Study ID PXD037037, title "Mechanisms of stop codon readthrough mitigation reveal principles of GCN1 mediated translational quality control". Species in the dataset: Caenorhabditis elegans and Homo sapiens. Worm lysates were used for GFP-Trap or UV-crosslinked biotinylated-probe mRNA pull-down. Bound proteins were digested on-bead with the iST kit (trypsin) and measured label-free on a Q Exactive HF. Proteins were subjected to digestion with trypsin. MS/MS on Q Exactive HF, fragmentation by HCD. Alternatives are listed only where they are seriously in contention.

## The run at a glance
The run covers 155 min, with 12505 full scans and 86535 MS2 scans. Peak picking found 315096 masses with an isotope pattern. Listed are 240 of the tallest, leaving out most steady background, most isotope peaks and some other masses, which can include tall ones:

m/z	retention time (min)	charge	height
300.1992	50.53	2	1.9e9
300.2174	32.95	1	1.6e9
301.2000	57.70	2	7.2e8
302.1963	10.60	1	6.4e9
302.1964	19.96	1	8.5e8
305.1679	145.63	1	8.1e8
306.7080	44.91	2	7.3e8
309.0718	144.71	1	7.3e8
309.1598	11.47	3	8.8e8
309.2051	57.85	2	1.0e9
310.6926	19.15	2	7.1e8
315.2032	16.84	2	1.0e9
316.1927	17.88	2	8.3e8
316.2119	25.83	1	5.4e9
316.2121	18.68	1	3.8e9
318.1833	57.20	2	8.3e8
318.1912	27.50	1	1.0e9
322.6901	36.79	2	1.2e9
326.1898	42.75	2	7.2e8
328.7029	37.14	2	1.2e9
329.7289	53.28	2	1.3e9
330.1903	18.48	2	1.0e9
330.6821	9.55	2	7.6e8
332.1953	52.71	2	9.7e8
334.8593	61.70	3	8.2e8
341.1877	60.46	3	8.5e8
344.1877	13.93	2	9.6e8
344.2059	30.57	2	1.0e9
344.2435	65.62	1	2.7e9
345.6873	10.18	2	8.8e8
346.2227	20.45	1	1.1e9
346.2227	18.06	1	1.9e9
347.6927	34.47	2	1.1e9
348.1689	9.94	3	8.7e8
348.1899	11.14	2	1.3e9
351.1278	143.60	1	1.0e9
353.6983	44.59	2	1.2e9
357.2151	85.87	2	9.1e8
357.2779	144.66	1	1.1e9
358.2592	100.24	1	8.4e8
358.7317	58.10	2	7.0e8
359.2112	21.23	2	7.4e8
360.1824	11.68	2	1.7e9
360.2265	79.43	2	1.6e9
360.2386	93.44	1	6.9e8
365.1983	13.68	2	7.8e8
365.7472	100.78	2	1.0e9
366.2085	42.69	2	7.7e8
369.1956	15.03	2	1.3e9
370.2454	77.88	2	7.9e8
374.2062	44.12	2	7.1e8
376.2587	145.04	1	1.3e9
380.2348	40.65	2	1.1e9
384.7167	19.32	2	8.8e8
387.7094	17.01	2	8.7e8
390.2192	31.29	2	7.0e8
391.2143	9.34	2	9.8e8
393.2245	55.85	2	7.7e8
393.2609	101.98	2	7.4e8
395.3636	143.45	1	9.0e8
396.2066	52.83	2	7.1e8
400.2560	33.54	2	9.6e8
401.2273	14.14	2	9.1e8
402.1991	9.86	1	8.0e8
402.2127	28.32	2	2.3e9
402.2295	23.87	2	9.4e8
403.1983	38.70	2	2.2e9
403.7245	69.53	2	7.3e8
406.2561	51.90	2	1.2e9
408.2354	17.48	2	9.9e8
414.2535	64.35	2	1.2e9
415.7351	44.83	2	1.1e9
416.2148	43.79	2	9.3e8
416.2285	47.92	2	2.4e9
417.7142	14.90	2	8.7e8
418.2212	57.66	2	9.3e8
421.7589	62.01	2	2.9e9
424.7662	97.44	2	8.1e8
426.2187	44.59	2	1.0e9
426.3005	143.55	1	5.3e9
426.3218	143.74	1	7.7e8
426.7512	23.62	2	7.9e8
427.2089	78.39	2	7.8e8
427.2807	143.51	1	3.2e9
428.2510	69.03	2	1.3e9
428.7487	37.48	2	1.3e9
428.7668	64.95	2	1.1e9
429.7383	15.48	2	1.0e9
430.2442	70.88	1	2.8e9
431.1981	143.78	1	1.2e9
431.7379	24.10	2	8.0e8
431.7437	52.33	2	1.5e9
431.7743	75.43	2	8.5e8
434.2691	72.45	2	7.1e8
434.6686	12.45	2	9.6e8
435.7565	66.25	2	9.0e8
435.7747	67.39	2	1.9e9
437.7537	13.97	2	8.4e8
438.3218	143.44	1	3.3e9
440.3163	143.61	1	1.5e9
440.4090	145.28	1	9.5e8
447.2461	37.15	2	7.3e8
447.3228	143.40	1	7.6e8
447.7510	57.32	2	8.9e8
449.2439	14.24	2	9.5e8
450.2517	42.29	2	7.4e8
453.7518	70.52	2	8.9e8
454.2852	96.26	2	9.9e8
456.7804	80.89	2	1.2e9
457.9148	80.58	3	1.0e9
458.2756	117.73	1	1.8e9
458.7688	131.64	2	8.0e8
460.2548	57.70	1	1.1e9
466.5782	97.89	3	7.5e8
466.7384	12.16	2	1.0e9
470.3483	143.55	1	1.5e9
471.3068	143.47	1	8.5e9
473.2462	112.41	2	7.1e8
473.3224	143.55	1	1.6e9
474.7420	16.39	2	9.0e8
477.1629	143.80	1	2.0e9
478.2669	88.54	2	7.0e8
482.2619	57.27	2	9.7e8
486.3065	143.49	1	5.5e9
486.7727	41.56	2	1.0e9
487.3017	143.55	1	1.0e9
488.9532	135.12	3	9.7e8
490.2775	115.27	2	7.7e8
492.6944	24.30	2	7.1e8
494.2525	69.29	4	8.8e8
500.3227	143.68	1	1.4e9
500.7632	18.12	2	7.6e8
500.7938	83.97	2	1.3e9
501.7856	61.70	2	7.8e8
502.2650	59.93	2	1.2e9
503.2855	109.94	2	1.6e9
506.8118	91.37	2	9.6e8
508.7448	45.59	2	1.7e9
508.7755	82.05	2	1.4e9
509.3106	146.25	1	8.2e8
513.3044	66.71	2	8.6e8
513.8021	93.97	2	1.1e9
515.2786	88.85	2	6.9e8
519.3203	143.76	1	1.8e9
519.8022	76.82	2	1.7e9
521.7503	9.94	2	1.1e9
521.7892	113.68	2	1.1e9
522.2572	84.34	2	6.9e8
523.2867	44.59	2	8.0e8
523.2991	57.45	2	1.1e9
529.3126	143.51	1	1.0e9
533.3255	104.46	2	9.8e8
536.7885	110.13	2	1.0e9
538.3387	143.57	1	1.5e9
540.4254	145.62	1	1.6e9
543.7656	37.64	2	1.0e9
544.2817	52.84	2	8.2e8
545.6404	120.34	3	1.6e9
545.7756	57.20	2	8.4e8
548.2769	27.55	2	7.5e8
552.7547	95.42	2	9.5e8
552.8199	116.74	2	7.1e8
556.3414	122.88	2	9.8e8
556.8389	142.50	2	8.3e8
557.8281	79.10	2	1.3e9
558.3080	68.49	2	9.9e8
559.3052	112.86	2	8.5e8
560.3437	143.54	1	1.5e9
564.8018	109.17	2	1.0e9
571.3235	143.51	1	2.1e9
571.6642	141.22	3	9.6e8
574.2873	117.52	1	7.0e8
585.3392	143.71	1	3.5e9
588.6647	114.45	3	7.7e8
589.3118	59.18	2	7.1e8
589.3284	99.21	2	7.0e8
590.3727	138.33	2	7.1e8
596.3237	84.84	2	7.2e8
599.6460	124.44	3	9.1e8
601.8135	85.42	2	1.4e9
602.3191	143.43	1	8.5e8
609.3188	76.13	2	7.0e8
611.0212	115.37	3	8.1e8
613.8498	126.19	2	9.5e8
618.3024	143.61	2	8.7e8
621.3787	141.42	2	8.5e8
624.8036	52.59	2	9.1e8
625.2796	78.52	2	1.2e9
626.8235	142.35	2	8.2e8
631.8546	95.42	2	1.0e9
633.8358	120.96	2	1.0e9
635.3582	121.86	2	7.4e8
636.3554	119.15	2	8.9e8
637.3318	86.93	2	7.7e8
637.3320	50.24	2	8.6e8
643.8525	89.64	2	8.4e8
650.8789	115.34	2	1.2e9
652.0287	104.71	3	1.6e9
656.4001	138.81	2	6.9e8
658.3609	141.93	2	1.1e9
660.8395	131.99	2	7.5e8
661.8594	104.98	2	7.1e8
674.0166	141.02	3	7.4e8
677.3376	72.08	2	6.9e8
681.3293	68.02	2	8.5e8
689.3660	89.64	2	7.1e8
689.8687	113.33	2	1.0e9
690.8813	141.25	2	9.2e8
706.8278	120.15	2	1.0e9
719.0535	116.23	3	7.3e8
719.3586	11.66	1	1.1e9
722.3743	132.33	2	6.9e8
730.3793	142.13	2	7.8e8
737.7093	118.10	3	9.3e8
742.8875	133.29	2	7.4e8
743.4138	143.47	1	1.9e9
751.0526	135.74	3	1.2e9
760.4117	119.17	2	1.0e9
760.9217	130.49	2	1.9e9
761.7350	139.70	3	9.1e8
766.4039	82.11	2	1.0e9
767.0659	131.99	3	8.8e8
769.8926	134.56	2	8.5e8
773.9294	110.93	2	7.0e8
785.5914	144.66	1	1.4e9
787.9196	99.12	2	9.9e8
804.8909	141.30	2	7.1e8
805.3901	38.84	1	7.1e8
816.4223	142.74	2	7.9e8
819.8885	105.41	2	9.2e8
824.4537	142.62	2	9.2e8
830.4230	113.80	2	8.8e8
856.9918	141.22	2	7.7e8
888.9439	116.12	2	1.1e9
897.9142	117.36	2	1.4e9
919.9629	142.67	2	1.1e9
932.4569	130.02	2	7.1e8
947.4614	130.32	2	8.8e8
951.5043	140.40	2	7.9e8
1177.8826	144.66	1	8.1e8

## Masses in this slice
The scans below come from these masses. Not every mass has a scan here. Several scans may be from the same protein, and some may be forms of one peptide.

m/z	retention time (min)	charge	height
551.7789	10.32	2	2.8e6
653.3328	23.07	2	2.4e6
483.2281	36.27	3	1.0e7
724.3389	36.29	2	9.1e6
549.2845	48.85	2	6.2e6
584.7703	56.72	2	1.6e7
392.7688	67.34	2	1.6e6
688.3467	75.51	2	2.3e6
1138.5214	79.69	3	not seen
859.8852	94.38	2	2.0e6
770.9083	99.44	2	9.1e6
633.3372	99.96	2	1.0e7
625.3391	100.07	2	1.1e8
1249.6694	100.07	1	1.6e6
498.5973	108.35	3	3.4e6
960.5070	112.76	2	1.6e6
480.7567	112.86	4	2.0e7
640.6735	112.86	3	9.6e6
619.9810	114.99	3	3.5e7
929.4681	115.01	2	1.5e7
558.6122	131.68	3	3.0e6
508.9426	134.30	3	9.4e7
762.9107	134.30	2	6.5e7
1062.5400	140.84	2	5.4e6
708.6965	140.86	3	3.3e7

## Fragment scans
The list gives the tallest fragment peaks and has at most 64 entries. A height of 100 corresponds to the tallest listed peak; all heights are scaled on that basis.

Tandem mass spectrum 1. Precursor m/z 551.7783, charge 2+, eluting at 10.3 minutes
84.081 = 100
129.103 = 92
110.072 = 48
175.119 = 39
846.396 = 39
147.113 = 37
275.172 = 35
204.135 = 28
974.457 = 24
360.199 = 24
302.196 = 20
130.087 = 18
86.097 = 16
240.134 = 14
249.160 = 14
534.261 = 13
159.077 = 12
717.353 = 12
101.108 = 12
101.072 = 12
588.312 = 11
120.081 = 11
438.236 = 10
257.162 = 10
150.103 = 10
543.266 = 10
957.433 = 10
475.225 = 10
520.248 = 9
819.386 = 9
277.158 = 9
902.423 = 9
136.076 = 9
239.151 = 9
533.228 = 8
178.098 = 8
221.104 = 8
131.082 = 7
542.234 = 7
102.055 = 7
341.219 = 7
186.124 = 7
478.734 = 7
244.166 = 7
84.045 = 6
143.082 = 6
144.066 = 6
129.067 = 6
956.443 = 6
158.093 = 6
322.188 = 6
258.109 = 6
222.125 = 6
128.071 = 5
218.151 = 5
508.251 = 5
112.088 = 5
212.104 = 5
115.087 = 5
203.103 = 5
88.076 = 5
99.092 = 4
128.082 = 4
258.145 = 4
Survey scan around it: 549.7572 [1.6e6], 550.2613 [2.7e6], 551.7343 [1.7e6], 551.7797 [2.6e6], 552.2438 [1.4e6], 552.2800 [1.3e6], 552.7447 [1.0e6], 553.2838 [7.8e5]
Fragment assignments:
ion	m/z
Imm-E-H2O	84.045
Imm-K-NH3	84.081
Imm-L/I	86.097
Imm-Q	101.072
a1	101.108
Imm-E	102.055
Imm-R-NH3	112.088
y1-NH3	158.093
y1	175.119
b2-H2O	239.151
b2-NH3	240.134
b2	257.162
y3	360.199
y4	475.225
prec-NH3^2	543.266
y5	588.312
y6	717.353
y7	846.396
y8-H2O	956.443
y8-NH3	957.433
y8	974.457
Interpretation: KQEEIDNAR (confidence 0.99)

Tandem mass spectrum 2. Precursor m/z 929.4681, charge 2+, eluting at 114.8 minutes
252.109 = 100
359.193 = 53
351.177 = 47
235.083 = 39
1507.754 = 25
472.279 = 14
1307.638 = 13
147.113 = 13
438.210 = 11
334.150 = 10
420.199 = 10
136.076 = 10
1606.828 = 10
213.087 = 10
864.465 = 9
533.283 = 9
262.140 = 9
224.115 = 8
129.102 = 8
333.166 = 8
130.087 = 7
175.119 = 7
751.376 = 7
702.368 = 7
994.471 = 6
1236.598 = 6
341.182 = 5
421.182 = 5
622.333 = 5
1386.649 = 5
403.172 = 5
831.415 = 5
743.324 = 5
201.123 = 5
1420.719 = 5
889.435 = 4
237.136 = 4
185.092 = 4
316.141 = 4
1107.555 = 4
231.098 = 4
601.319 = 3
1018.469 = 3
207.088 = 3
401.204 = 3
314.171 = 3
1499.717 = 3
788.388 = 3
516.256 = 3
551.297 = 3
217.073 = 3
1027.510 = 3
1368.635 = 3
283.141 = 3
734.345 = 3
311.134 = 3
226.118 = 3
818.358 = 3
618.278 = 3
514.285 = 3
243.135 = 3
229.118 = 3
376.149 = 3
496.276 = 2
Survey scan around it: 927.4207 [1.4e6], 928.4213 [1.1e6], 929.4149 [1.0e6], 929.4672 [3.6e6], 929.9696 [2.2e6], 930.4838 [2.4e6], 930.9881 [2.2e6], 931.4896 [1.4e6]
Fragment assignments:
ion	m/z
y1-H2O	129.102
y1-NH3	130.087
Imm-Y	136.076
y1	147.113
int PD-CO	185.092
int SI	201.123
int PD	213.087
a2	224.115
int ET	231.098
b2-NH3	235.083
int HV	237.136
int EL	243.135
b2	252.109
y2	262.140
int IAE	314.171
b3-H2O	333.166
b3-NH3	334.150
y3-H2O	341.182
b3	351.177
y3	359.193
int SIAE	401.204
b4-H2O	420.199
b4-NH3	421.182
b4	438.210
y4	472.279
b5-H2O	533.283
b5	551.297
y5	601.319
b6	622.333
y6	702.368
b7-NH3	734.345
b7	751.376
y7	831.415
b8	864.465
y8	994.471
b9	1027.510
y9	1107.555
y10	1236.598
y11	1307.638
b12-H2O	1368.635
b12	1386.649
y12	1420.719
y13	1507.754
y14	1606.828
Interpretation: NHVSIAELYETELPDK (confidence 0.99)

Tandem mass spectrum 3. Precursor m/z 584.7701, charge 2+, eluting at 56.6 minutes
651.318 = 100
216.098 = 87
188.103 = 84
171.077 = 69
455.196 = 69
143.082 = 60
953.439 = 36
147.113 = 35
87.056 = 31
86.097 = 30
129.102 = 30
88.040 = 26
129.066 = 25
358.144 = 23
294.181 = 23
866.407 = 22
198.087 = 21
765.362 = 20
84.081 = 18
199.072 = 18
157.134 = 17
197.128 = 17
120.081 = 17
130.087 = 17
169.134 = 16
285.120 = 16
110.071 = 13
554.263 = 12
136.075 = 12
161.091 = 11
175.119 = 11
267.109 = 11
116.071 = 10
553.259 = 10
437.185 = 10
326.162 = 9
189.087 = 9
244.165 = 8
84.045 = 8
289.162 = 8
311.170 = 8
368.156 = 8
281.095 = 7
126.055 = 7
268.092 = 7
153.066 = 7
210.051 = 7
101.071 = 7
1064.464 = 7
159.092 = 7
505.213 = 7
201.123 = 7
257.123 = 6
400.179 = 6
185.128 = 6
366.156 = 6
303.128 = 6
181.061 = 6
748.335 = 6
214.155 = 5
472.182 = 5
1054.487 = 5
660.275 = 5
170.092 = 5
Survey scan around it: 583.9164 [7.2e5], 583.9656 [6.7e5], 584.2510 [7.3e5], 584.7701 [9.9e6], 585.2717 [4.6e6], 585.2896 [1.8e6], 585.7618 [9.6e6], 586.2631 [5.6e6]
Fragment assignments: none made
Interpretation: no reliable match

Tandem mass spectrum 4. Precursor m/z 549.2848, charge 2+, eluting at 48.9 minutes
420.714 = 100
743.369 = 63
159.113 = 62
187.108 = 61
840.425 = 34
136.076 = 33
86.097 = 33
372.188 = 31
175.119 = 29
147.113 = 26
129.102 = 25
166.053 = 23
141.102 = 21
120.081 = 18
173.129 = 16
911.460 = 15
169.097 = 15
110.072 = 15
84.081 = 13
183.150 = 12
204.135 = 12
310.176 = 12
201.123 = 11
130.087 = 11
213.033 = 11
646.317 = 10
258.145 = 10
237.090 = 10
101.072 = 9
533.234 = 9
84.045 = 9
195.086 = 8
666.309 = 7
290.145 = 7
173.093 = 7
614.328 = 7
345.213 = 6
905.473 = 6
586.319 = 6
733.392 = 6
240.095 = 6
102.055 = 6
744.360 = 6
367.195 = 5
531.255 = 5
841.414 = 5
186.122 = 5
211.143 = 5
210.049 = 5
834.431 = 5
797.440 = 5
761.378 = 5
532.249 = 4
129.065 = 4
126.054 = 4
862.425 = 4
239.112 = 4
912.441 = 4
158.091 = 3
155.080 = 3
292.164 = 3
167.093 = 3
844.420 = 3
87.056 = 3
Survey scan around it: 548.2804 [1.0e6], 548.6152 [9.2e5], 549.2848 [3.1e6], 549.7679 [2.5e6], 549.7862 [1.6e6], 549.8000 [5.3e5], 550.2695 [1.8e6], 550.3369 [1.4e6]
Fragment assignments:
ion	m/z
Imm-E-H2O	84.045
Imm-L/I	86.097
Imm-N	87.056
Imm-E	102.055
y1-NH3	158.091
a2	159.113
b2-H2O	169.097
y1	175.119
int PL-CO	183.150
b2	187.108
int PL	211.143
b3	258.145
y2	290.145
y6^2	372.188
y7^2	420.714
y4	533.234
y5	646.317
int PPLNED	666.309
y6	743.369
y7	840.425
y8	911.460
Interpretation: SVAPPLNEDR (confidence 0.99)

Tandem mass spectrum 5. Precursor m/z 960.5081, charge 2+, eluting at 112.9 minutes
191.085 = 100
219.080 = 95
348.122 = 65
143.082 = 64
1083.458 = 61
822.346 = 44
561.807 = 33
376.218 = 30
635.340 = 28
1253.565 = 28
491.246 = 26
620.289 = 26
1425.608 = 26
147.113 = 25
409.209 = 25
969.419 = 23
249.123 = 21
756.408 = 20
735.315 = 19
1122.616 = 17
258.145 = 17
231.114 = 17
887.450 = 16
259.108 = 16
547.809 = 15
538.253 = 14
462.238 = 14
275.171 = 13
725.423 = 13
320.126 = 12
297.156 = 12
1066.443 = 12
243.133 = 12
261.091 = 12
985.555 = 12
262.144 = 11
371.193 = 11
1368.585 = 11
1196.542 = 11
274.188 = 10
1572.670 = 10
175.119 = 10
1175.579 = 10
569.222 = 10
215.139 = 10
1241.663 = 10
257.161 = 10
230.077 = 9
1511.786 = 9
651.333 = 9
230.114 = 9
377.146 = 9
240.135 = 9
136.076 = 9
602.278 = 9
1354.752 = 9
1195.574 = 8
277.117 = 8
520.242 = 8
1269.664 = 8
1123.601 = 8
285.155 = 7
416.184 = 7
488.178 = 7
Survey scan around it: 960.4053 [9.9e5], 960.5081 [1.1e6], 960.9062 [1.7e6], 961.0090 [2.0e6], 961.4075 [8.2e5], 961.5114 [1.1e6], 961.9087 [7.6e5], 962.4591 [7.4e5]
Fragment assignments:
ion	m/z
Imm-Y	136.076
y1	147.113
a2	215.139
b2	243.133
y2	262.144
b3	371.193
y3	409.209
y4-H2O	520.242
y4	538.253
b9^2	561.807
b10^2	635.340
y5	651.333
b6	725.423
b12^2	756.408
b14^2	887.450
b8	985.555
b9	1122.616
y9	1195.574
b10	1269.664
b12	1511.786
Interpretation: IEQVVRPYHFLEFDK (confidence 0.99)
Another precursor seems to contribute: SMEFGDGINFSDEDTQK, charge 2, m/z 960.41; its peaks: b2 219.080, y2 275.171, b3 348.122, y3 376.218, y4 491.246, y5 620.289, y6 735.315, y7 822.346, y8 969.419, y9 1083.458, y10 1196.542, y11 1253.565, y12 1368.585, y13 1425.608

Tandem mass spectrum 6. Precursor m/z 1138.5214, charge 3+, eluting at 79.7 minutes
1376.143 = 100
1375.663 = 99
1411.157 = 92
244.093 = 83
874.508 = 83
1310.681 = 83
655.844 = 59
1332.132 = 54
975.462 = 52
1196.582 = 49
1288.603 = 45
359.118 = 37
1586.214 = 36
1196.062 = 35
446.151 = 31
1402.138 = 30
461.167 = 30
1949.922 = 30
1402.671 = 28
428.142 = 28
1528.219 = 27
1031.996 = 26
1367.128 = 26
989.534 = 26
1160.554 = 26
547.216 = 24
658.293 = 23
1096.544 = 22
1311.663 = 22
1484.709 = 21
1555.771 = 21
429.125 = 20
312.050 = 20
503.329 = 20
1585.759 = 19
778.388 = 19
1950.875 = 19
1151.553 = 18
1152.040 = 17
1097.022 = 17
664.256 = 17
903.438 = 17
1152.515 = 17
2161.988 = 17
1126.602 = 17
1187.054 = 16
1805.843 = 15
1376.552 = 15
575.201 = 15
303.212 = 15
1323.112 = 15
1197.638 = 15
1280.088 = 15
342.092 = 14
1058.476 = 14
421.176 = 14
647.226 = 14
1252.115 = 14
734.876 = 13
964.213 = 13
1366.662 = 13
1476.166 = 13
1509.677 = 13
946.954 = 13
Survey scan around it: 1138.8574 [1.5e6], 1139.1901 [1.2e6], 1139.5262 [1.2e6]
Fragment assignments:
ion	m/z
b2	244.093
y2	303.212
b3-NH3	342.092
b3	359.118
b4-H2O	428.142
b4-NH3	429.125
b4	446.151
y4	503.329
b5-H2O	575.201
b6-NH3	647.226
y12^2	655.844
b6	664.256
y14^2	734.876
y15^2	778.388
y8	874.508
y17^2	903.438
y18^2	946.954
y19^2	975.462
y9	989.534
y20^2	1031.996
y21^2	1096.544
y10	1126.602
y22-H2O^2	1151.553
y22-NH3^2	1152.040
y22^2	1160.554
y23-H2O^2	1187.054
y23^2	1196.062
y11-NH3	1196.582
y25-NH3^2	1280.088
y25^2	1288.603
y12	1310.681
y26-H2O^2	1323.112
y26^2	1332.132
y27-H2O^2	1366.662
y27-NH3^2	1367.128
y27^2	1375.663
y28-NH3^2	1402.671
y28^2	1411.157
y29-NH3^2	1476.166
y29^2	1484.709
y30^2	1528.219
y15	1555.771
y31^2	1585.759
y17	1805.843
y19	1949.922
Interpretation: NEDSFASSGQAQELGSSYSGTPSHDGTVNSLRK (confidence 0.99)

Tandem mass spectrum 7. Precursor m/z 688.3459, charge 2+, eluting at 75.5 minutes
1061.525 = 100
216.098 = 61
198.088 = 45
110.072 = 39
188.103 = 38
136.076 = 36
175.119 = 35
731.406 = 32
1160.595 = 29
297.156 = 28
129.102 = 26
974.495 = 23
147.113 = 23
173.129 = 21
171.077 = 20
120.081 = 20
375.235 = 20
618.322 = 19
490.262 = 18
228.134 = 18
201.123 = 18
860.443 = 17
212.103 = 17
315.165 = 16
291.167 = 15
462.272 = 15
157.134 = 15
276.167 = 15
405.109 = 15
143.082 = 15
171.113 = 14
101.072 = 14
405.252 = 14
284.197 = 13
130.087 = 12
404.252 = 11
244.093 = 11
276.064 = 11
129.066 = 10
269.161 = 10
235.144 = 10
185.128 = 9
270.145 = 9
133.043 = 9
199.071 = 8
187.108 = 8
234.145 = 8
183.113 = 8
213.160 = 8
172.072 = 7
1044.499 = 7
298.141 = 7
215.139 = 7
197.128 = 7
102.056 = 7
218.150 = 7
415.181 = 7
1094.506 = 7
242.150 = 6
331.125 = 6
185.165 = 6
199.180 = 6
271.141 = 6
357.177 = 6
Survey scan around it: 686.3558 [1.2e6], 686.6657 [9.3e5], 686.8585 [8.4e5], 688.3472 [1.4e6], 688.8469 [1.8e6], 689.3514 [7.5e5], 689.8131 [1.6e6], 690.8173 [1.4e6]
Fragment assignments:
ion	m/z
Imm-Q	101.072
Imm-E	102.056
int TV-CO	173.129
y1	175.119
int TV-H2O	183.113
int VS	187.108
a2	188.103
b2-H2O	198.088
b2-NH3	199.071
int TV	201.123
b2	216.098
int LQ	242.150
int NE	244.093
y2	276.167
b3-H2O	297.156
b3-NH3	298.141
b3	315.165
int SNE	331.125
int NEL	357.177
y3	375.235
y4	490.262
y5	618.322
y6	731.406
y7	860.443
y8	974.495
y9-NH3	1044.499
y9	1061.525
y10	1160.595
Interpretation: NTVSNELQDVTR (confidence 0.99)

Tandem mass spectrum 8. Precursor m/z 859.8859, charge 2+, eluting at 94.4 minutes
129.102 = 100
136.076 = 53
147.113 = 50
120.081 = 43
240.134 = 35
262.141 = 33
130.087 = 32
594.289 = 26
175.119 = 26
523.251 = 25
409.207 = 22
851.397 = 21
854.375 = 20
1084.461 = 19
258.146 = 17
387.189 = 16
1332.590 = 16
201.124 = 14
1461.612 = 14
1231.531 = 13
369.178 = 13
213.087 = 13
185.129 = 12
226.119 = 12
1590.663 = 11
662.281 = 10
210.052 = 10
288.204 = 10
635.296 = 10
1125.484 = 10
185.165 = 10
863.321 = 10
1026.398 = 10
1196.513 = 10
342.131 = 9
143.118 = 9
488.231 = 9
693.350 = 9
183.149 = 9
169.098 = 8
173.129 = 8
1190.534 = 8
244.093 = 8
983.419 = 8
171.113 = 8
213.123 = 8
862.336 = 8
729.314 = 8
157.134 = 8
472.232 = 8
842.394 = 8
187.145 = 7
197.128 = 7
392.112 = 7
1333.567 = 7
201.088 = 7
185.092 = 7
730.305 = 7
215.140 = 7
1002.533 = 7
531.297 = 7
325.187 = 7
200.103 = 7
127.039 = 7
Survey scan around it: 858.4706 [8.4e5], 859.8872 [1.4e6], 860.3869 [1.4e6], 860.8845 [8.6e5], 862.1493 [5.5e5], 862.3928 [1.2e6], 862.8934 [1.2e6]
Fragment assignments: none made
Interpretation: not identified

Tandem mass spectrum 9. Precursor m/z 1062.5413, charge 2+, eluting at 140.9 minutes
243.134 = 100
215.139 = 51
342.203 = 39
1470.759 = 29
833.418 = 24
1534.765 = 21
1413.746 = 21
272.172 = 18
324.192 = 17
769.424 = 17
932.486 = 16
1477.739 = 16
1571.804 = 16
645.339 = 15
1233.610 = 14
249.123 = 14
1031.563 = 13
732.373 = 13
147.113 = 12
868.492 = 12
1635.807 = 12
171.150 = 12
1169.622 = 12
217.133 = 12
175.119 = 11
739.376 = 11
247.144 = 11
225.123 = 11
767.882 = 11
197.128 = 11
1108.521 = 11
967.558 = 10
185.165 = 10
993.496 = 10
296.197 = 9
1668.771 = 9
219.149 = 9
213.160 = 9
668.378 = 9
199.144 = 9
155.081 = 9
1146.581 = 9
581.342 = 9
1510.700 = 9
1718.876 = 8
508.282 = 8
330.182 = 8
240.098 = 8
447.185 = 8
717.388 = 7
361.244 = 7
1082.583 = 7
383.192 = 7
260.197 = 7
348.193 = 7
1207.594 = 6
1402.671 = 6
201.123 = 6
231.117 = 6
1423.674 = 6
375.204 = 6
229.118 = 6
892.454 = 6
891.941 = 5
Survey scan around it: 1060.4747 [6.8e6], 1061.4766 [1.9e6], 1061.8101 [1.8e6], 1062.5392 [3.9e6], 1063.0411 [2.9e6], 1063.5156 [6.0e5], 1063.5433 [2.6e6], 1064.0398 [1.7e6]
Fragment assignments:
ion	m/z
y1	147.113
int GP	155.081
int VV-CO	171.150
int LV-CO	185.165
int VV	199.144
int VT	201.123
int LV	213.160
a2	215.139
int VF-CO	219.149
b2-H2O	225.123
b2	243.134
int VF	247.144
int FT	249.123
y2	260.197
b3-H2O	324.192
int VFT-H2O	330.182
b3	342.203
int VFT	348.193
y3	361.244
int PFSD	447.185
y4	508.282
y5-CH4SO	581.342
y5	645.339
y6	732.373
y13^2	739.376
y14^2	767.882
y7-CH4SO	769.424
y7	833.418
y8-CH4SO	868.492
y16^2	891.941
y8	932.486
y9-CH4SO	967.558
y9	1031.563
y10-CH4SO	1082.583
y10	1146.581
y11-CH4SO	1169.622
y11	1233.610
y13-CH4SO	1413.746
y14-CH4SO	1470.759
y13	1477.739
y14	1534.765
y15-CH4SO	1571.804
y15	1635.807
y16-CH4SO	1718.876
Interpretation: ELVFTGPFSDVVTSHM[+15.9949]TLK (confidence 0.99)

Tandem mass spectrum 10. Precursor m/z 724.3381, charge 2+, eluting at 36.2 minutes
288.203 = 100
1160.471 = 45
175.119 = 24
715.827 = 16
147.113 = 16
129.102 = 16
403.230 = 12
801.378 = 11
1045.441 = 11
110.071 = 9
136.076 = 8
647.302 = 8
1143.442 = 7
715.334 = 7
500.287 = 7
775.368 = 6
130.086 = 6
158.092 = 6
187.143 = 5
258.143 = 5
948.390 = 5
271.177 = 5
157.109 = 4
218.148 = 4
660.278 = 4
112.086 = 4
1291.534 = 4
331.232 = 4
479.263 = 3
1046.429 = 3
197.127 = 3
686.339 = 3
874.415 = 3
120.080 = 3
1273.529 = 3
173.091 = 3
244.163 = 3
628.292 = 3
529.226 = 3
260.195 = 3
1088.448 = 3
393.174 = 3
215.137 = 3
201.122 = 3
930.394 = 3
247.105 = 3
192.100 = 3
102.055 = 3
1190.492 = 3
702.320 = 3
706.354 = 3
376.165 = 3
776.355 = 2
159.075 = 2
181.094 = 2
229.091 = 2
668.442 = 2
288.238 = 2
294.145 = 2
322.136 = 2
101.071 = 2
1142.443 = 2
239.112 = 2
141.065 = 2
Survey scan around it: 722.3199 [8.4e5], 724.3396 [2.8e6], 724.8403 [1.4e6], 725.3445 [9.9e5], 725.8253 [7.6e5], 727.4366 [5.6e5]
Fragment assignments:
ion	m/z
Imm-E	102.055
Imm-R-NH3	112.086
y1-H2O	157.109
y1-NH3	158.092
y1	175.119
int TI-CO	187.143
int TI-H2O	197.127
int TI	215.137
y2-NH3	271.177
y2	288.203
y3	403.230
b4	500.287
y5	647.302
b6	686.339
prec-H2O^2	715.334
prec-NH3^2	715.827
b7	801.378
y8	948.390
b9	1045.441
b10-NH3	1143.442
b10	1160.471
Interpretation: RTIEGEDEDDLR (confidence 0.99)

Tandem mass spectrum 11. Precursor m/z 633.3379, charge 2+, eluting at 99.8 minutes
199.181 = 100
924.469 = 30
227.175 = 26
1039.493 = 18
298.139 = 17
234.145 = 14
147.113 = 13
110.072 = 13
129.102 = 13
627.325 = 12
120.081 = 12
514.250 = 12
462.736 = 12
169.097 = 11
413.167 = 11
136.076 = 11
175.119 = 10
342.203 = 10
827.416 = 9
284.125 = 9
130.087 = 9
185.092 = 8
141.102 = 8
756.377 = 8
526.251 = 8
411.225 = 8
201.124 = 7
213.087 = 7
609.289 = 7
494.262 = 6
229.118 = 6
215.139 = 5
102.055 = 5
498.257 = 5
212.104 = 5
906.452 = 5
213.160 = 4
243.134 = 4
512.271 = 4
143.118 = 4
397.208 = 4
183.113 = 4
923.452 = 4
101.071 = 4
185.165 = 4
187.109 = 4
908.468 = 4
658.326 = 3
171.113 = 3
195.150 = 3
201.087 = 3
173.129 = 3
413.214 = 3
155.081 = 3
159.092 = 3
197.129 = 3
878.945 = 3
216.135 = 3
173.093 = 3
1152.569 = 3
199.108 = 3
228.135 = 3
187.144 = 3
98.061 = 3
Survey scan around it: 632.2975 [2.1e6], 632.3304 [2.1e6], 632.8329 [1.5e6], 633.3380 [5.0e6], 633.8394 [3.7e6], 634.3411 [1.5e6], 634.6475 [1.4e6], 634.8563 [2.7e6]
Fragment assignments: none made
Interpretation: none found

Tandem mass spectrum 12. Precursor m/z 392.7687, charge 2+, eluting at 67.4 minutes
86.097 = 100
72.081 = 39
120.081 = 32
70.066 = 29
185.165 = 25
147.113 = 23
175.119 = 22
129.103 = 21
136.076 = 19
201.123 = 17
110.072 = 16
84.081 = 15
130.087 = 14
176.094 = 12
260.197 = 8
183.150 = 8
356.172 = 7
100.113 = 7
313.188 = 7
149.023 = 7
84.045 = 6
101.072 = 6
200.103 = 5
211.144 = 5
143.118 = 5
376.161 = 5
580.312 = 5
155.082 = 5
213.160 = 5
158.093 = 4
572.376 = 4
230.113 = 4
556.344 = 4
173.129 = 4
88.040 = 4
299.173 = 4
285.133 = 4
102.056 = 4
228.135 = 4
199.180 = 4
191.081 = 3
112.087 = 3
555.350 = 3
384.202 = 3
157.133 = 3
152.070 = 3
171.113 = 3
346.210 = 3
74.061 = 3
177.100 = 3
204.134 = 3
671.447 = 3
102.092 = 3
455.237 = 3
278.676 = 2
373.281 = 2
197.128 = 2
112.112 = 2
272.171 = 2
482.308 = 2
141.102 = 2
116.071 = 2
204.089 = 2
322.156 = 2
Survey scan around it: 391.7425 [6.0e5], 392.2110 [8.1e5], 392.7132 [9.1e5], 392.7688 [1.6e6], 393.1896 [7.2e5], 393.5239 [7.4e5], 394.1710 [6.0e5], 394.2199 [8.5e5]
Fragment assignments:
ion	m/z
Imm-V	72.081
Imm-Q-NH3	84.045
Imm-K-NH3	84.081
Imm-L/I	86.097
Imm-Q	101.072
y1-H2O	129.103
y1-NH3	130.087
y1	147.113
a2	185.165
b2	213.160
y2	260.197
int VQA	299.173
int QAI	313.188
y3	373.281
y5-NH3	555.350
y5	572.376
y6	671.447
Interpretation: LVQAILK (confidence 0.50); IVQALIK (confidence 0.50)

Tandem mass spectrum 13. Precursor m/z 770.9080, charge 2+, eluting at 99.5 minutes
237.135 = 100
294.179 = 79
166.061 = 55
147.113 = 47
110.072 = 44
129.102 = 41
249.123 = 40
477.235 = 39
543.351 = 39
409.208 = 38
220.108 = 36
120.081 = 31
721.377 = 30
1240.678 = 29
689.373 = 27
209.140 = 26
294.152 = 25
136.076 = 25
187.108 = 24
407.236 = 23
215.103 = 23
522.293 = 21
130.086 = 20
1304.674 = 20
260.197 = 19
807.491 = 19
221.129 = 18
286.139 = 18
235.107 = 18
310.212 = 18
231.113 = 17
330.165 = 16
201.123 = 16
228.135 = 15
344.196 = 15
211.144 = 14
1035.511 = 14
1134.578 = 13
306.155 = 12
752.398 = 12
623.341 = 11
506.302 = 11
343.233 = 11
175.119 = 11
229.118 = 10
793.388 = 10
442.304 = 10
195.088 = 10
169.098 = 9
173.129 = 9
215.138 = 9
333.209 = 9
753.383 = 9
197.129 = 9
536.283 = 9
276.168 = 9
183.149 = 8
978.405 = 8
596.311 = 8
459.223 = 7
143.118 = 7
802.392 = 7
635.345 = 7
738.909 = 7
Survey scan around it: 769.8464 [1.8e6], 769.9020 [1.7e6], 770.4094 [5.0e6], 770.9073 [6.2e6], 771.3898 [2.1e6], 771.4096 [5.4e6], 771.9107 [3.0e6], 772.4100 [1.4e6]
Fragment assignments:
ion	m/z
Imm-H	110.072
y1-H2O	129.102
y1-NH3	130.086
y1	147.113
a2	209.140
b2	237.135
y2	260.197
b3	294.152
y3-CH4SO	343.233
b4	407.236
y4-CH4SO	442.304
y4	506.302
b5	536.283
y5	635.345
y12-CH4SO^2	689.373
y12^2	721.377
prec-CH4SO^2	738.909
b7	793.388
b9	1035.511
b10	1134.578
y11-CH4SO	1240.678
y11	1304.674
Interpretation: VHGLEQEIEVM[+15.9949]LK (confidence 0.99)

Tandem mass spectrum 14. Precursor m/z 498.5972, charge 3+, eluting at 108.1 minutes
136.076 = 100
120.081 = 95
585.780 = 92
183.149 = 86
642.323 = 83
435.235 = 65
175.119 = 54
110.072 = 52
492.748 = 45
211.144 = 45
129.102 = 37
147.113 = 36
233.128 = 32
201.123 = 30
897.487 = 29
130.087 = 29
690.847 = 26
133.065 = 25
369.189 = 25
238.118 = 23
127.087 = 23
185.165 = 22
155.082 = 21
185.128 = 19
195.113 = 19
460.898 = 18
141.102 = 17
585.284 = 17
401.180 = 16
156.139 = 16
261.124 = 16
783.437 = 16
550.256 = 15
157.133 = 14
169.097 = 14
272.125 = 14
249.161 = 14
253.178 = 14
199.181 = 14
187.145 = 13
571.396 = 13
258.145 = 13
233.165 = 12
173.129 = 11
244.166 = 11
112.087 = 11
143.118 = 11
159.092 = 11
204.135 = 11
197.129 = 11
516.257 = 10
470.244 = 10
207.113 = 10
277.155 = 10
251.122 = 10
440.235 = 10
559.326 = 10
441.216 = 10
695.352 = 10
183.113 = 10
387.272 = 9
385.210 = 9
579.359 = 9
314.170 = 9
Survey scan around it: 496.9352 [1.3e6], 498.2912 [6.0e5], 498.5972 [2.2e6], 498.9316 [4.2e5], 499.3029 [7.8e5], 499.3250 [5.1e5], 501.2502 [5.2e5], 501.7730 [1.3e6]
Fragment assignments:
ion	m/z
Imm-R-NH3	112.087
Imm-F	120.081
Imm-Y	136.076
int LA-CO	157.133
y1	175.119
a2	183.149
int LA	185.128
b2	211.144
y6^2	435.235
y11^3	460.898
y7^2	492.748
y8^2	550.256
y4	559.326
y9^2	585.780
y10^2	642.323
y11^2	690.847
Interpretation: LPLADDYFEVRR (confidence 0.99)

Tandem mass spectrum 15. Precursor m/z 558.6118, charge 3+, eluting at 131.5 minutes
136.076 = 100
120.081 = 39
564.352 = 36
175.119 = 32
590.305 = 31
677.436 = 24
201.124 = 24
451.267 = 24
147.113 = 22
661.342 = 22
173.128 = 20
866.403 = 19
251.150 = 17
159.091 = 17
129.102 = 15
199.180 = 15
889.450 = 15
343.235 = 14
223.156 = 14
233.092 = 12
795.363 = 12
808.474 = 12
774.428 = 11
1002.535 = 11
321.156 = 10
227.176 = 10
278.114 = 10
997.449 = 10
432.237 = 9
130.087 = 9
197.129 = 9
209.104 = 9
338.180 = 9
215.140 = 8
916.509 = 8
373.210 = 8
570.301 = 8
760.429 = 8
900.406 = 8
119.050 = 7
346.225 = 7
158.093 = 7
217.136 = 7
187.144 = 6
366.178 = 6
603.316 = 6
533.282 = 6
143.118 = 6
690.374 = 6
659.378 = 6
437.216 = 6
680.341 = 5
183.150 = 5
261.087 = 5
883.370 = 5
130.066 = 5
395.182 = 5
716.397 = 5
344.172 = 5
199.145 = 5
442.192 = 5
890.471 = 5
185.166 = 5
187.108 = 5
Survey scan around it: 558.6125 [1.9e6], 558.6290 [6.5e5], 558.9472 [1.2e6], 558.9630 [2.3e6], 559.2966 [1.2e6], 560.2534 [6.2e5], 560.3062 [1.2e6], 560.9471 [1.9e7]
Fragment assignments: none made
Interpretation: no reliable match

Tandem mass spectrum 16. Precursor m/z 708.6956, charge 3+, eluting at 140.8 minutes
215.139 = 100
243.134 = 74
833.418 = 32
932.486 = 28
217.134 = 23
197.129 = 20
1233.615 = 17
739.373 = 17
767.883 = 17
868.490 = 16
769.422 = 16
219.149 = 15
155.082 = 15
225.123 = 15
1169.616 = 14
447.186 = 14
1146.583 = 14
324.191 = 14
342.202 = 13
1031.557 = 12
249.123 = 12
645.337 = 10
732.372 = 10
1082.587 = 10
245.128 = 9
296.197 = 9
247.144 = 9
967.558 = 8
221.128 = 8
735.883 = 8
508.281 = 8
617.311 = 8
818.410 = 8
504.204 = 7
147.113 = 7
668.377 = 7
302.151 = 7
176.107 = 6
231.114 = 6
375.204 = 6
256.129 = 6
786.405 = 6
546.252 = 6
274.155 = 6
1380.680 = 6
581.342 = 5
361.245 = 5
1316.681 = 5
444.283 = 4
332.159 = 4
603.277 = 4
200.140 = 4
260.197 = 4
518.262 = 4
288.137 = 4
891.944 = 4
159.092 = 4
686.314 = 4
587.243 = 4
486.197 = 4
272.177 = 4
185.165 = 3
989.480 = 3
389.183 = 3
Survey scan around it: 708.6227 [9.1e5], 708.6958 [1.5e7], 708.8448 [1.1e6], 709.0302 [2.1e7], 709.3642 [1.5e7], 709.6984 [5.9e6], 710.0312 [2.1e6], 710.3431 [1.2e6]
The same neutral mass as scan 9, in a different charge state and at about the same time. Shared peaks include scan 9's y7, y8, y9, y10, y11, y13^2, y14^2 and y16^2.
Fragment assignments:
ion	m/z
y1	147.113
int GP	155.082
a2	215.139
int PF-CO	217.134
int VF-CO	219.149
int FT-CO	221.128
b2-H2O	225.123
int FT-H2O	231.114
b2	243.134
int PF	245.128
int VF	247.144
int FT	249.123
int TGP	256.129
y2	260.197
int GPF	302.151
b3-H2O	324.191
int PFS	332.159
b3	342.202
y3	361.245
int GPFS	389.183
y4-CH4SO	444.283
int PFSD	447.186
y4	508.281
int PFSDV	546.252
y5-CH4SO	581.342
y11^2	617.311
y5	645.337
y6-CH4SO	668.377
y6	732.372
y14-CH4SO^2	735.883
y13^2	739.373
y14^2	767.883
y7-CH4SO	769.422
y15-CH4SO^2	786.405
y15^2	818.410
y7	833.418
y8-CH4SO	868.490
y16^2	891.944
y8	932.486
y9-CH4SO	967.558
b18^2	989.480
y9	1031.557
y10-CH4SO	1082.587
y10	1146.583
y11-CH4SO	1169.616
y11	1233.615
y12-CH4SO	1316.681
y12	1380.680
Interpretation: ELVFTGPFSDVVTSHM[+15.9949]TLK (confidence 0.99)

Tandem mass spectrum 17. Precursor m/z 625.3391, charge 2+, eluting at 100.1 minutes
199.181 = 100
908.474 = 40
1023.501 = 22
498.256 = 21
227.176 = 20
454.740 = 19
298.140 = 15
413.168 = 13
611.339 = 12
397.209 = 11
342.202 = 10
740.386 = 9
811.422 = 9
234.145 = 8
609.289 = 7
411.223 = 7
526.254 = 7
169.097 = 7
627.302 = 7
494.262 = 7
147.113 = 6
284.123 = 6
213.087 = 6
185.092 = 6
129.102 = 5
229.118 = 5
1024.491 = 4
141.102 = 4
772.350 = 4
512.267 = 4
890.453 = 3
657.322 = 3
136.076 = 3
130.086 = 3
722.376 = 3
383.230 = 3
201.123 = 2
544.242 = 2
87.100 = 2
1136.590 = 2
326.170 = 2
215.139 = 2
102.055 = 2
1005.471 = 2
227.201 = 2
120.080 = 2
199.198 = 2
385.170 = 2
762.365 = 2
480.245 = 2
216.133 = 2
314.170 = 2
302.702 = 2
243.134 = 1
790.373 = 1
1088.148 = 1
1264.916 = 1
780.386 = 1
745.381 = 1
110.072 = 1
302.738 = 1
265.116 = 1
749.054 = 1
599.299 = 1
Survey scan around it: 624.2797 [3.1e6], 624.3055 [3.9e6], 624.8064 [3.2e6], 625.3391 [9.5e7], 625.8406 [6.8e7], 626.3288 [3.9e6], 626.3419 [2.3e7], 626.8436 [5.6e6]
Fragment assignments:
ion	m/z
Imm-E	102.055
y1-H2O	129.102
y1-NH3	130.086
Imm-Y	136.076
int PA-CO	141.102
y1	147.113
int PA	169.097
int DP-CO	185.092
a2	199.181
int ID-CO	201.123
int DP	213.087
int LT	215.139
y2-H2O	216.133
b2	227.176
int ID	229.118
y2	234.145
int EL	243.134
int DPA	284.123
int PAE	298.140
int AEL	314.170
int IDP	326.170
b3	342.202
y3	397.209
int PAEL	411.223
int DPAE	413.168
y8^2	454.740
y4-H2O	480.245
y4	498.256
y5	611.339
y6-H2O	722.376
y6	740.386
y7	811.422
y8	908.474
y9	1023.501
y10	1136.590
Interpretation: IIDPAELTYSK (confidence 0.99)

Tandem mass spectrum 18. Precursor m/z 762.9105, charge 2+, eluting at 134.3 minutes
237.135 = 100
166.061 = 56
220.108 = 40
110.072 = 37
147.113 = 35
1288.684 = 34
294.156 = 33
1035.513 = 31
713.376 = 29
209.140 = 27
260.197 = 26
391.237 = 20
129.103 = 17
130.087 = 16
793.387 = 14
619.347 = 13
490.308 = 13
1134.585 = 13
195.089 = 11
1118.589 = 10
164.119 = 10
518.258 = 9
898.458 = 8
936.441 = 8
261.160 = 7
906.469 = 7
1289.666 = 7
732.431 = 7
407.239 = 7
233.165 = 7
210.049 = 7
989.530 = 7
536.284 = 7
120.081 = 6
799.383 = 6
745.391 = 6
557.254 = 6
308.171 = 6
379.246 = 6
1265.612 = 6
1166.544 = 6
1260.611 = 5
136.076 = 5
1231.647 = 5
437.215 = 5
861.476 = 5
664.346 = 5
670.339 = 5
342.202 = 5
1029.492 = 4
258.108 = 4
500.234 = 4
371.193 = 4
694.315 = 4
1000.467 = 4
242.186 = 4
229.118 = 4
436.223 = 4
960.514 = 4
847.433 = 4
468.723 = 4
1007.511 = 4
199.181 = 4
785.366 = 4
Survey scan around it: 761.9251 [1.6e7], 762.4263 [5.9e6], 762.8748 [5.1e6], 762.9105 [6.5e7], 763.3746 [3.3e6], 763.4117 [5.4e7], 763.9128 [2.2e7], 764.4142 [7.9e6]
Compared with scan 13, the neutral mass is about 16.00 Da lighter. The peaks in common include scan 13's b3, b4, b5, b7, b9, b10, y1 and y2. Shifted by that mass, divided by the ion's charge: that scan's y4 to 490.308, y5 to 619.347, y11 to 1288.684, y12^2 to 713.376.
Fragment assignments:
ion	m/z
Imm-H	110.072
y1-H2O	129.103
y1-NH3	130.087
y1	147.113
int HG	195.089
a2	209.140
int EV	229.118
b2	237.135
y2-H2O	242.186
int EQ	258.108
y2	260.197
b3	294.156
int HGL	308.171
int IEV	342.202
int LEQ	371.193
a4	379.246
y3	391.237
b4	407.239
int HGLE	437.215
y4	490.308
int LEQE	500.234
b9^2	518.258
b5	536.284
y5	619.347
b6	664.346
y12^2	713.376
y6	732.431
b7	793.387
y7	861.476
b8	906.469
y8	989.530
a9	1007.511
b9	1035.513
y9	1118.589
b10	1134.585
y10	1231.647
b11	1265.612
y11	1288.684
Interpretation: VHGLEQEIEVMLK (confidence 0.99)

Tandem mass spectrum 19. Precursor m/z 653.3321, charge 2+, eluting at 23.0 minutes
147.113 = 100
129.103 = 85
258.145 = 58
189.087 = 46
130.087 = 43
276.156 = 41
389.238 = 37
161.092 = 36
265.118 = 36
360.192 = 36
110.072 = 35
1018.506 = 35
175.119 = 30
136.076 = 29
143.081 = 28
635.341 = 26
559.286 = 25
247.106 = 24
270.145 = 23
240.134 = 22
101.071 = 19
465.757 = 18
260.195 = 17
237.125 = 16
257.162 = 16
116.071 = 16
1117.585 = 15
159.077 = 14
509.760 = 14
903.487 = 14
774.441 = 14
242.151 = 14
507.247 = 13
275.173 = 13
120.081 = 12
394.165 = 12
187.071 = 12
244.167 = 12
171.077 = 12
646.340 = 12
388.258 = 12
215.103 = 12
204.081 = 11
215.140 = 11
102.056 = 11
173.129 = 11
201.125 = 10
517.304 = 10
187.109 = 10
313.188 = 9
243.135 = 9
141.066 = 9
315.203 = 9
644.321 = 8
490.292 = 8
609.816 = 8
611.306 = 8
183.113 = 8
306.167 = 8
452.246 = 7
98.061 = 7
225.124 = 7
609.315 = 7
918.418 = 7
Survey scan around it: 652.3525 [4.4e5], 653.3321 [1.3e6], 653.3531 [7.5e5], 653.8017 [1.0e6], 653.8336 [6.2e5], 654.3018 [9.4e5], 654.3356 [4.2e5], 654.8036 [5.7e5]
Fragment assignments:
ion	m/z
Imm-Q	101.071
Imm-E	102.056
y1-H2O	129.103
y1-NH3	130.087
y1	147.113
a2	161.092
b2-H2O	171.077
int TV-CO	173.129
int TV-H2O	183.113
int VD-CO	187.109
b2	189.087
int TV	201.125
int VD	215.103
int EL-CO	215.140
int EL-H2O	225.124
int LQ	242.151
int EL	243.135
y2-H2O	257.162
y2-NH3	258.145
b3-H2O	270.145
y2	275.173
y3	388.258
y7^2	452.246
b9-H2O^2	507.247
y8^2	509.760
y4	517.304
y9^2	559.286
y10^2	609.816
prec-H2O^2	644.321
y5	646.340
y6	774.441
y7	903.487
b8	918.418
y8	1018.506
y9	1117.585
Interpretation: STVDEKEELQK (confidence 0.99)

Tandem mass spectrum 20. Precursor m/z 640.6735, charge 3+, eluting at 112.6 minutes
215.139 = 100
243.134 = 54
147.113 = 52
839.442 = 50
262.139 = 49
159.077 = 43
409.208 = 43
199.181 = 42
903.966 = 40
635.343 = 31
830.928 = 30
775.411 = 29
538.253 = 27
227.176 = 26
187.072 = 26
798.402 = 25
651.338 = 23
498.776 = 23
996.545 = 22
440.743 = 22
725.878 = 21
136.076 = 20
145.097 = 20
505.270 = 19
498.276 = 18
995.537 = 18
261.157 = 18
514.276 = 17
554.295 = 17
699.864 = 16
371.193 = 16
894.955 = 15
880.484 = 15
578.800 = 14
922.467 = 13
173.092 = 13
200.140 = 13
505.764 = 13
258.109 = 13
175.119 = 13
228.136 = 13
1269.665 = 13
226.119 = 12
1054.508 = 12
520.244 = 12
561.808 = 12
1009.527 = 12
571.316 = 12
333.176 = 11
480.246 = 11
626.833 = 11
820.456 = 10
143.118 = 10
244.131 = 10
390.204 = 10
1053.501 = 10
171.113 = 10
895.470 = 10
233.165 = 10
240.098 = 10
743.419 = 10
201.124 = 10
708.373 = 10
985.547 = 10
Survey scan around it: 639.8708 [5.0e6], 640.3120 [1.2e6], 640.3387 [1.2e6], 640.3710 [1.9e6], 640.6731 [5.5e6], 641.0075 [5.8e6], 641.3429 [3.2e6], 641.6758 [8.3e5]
Same neutral mass as scan 5, in a different charge state and at about the same time. The peaks in common include that scan's b9^2, b10, b10^2, y1, y2, y3, y4 and y5.
Fragment assignments:
ion	m/z
Imm-Y	136.076
y1	147.113
int QV-CO	200.140
a2	215.139
int QV	228.136
int EQ-H2O	240.098
b2	243.134
y2-H2O	244.131
int EQ	258.109
y2	262.139
b3	371.193
int FLE	390.204
y3	409.208
y4-H2O	520.244
y4	538.253
b9^2	561.808
b10-NH3^2	626.833
b10^2	635.343
y5	651.338
y11^2	725.878
y12^2	775.411
y6	798.402
y13-NH3^2	830.928
y13^2	839.442
y14-H2O^2	894.955
y14^2	903.966
b8	985.547
b10	1269.665
Interpretation: IEQVVRPYHFLEFDK (confidence 0.99)

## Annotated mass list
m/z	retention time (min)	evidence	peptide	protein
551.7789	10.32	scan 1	KQEEIDNAR	haly-1
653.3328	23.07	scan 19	STVDEKEELQK	vpr-1
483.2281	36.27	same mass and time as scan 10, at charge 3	RTIEGEDEDDLR	snap-1
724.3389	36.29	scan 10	RTIEGEDEDDLR	snap-1
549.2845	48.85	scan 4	SVAPPLNEDR	haly-1
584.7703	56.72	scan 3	unknown	-
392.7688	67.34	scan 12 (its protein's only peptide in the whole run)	LVQAILK (I or L uncertain)	met-1 (rests on one peptide)
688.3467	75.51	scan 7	NTVSNELQDVTR	sec-22
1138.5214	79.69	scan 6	NEDSFASSGQAQELGSSYSGTPSHDGTVNSLRK	vpr-1
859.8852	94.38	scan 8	unknown	-
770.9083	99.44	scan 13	VHGLEQEIEVM[+15.9949]LK	vpr-1
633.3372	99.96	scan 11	unknown	-
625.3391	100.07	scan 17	IIDPAELTYSK	vpr-1
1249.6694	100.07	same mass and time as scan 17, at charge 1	IIDPAELTYSK	vpr-1
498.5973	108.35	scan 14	LPLADDYFEVRR	haly-1
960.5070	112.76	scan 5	IEQVVRPYHFLEFDK	sec-22
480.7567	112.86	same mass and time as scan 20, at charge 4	IEQVVRPYHFLEFDK	sec-22
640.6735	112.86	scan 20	IEQVVRPYHFLEFDK	sec-22
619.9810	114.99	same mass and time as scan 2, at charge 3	NHVSIAELYETELPDK	snap-1
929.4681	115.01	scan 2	NHVSIAELYETELPDK	snap-1
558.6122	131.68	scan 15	unknown	-
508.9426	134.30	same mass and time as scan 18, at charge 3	VHGLEQEIEVMLK	vpr-1
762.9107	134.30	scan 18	VHGLEQEIEVMLK	vpr-1
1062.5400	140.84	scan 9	ELVFTGPFSDVVTSHM[+15.9949]TLK	vpr-1
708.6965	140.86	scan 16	ELVFTGPFSDVVTSHM[+15.9949]TLK	vpr-1

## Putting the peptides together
- Scans 1, 4 and 14: 3 peptides of Histidine ammonia-lyase (haly-1, Q20502). These scans cover residues 40-51, 91-99 and 601-610 of its 677 residues.
- Scans 2 and 10: 2 peptides of Alpha-soluble NSF attachment protein (snap-1, Q18921). These scans cover residues 122-137 and 284-295 of its 295 residues.
- Scans 5, 7 and 20: 2 peptides of Vesicle-trafficking protein SEC22b (sec-22, Q94241). These scans cover residues 103-117 and 135-146 of its 214 residues.
- Scans 6, 9, 13, 16, 17, 18 and 19: 5 peptides of Major sperm protein (vpr-1, O44782). These scans cover residues 15-33, 109-119, 143-175, 179-189 and 191-203 of its 245 residues.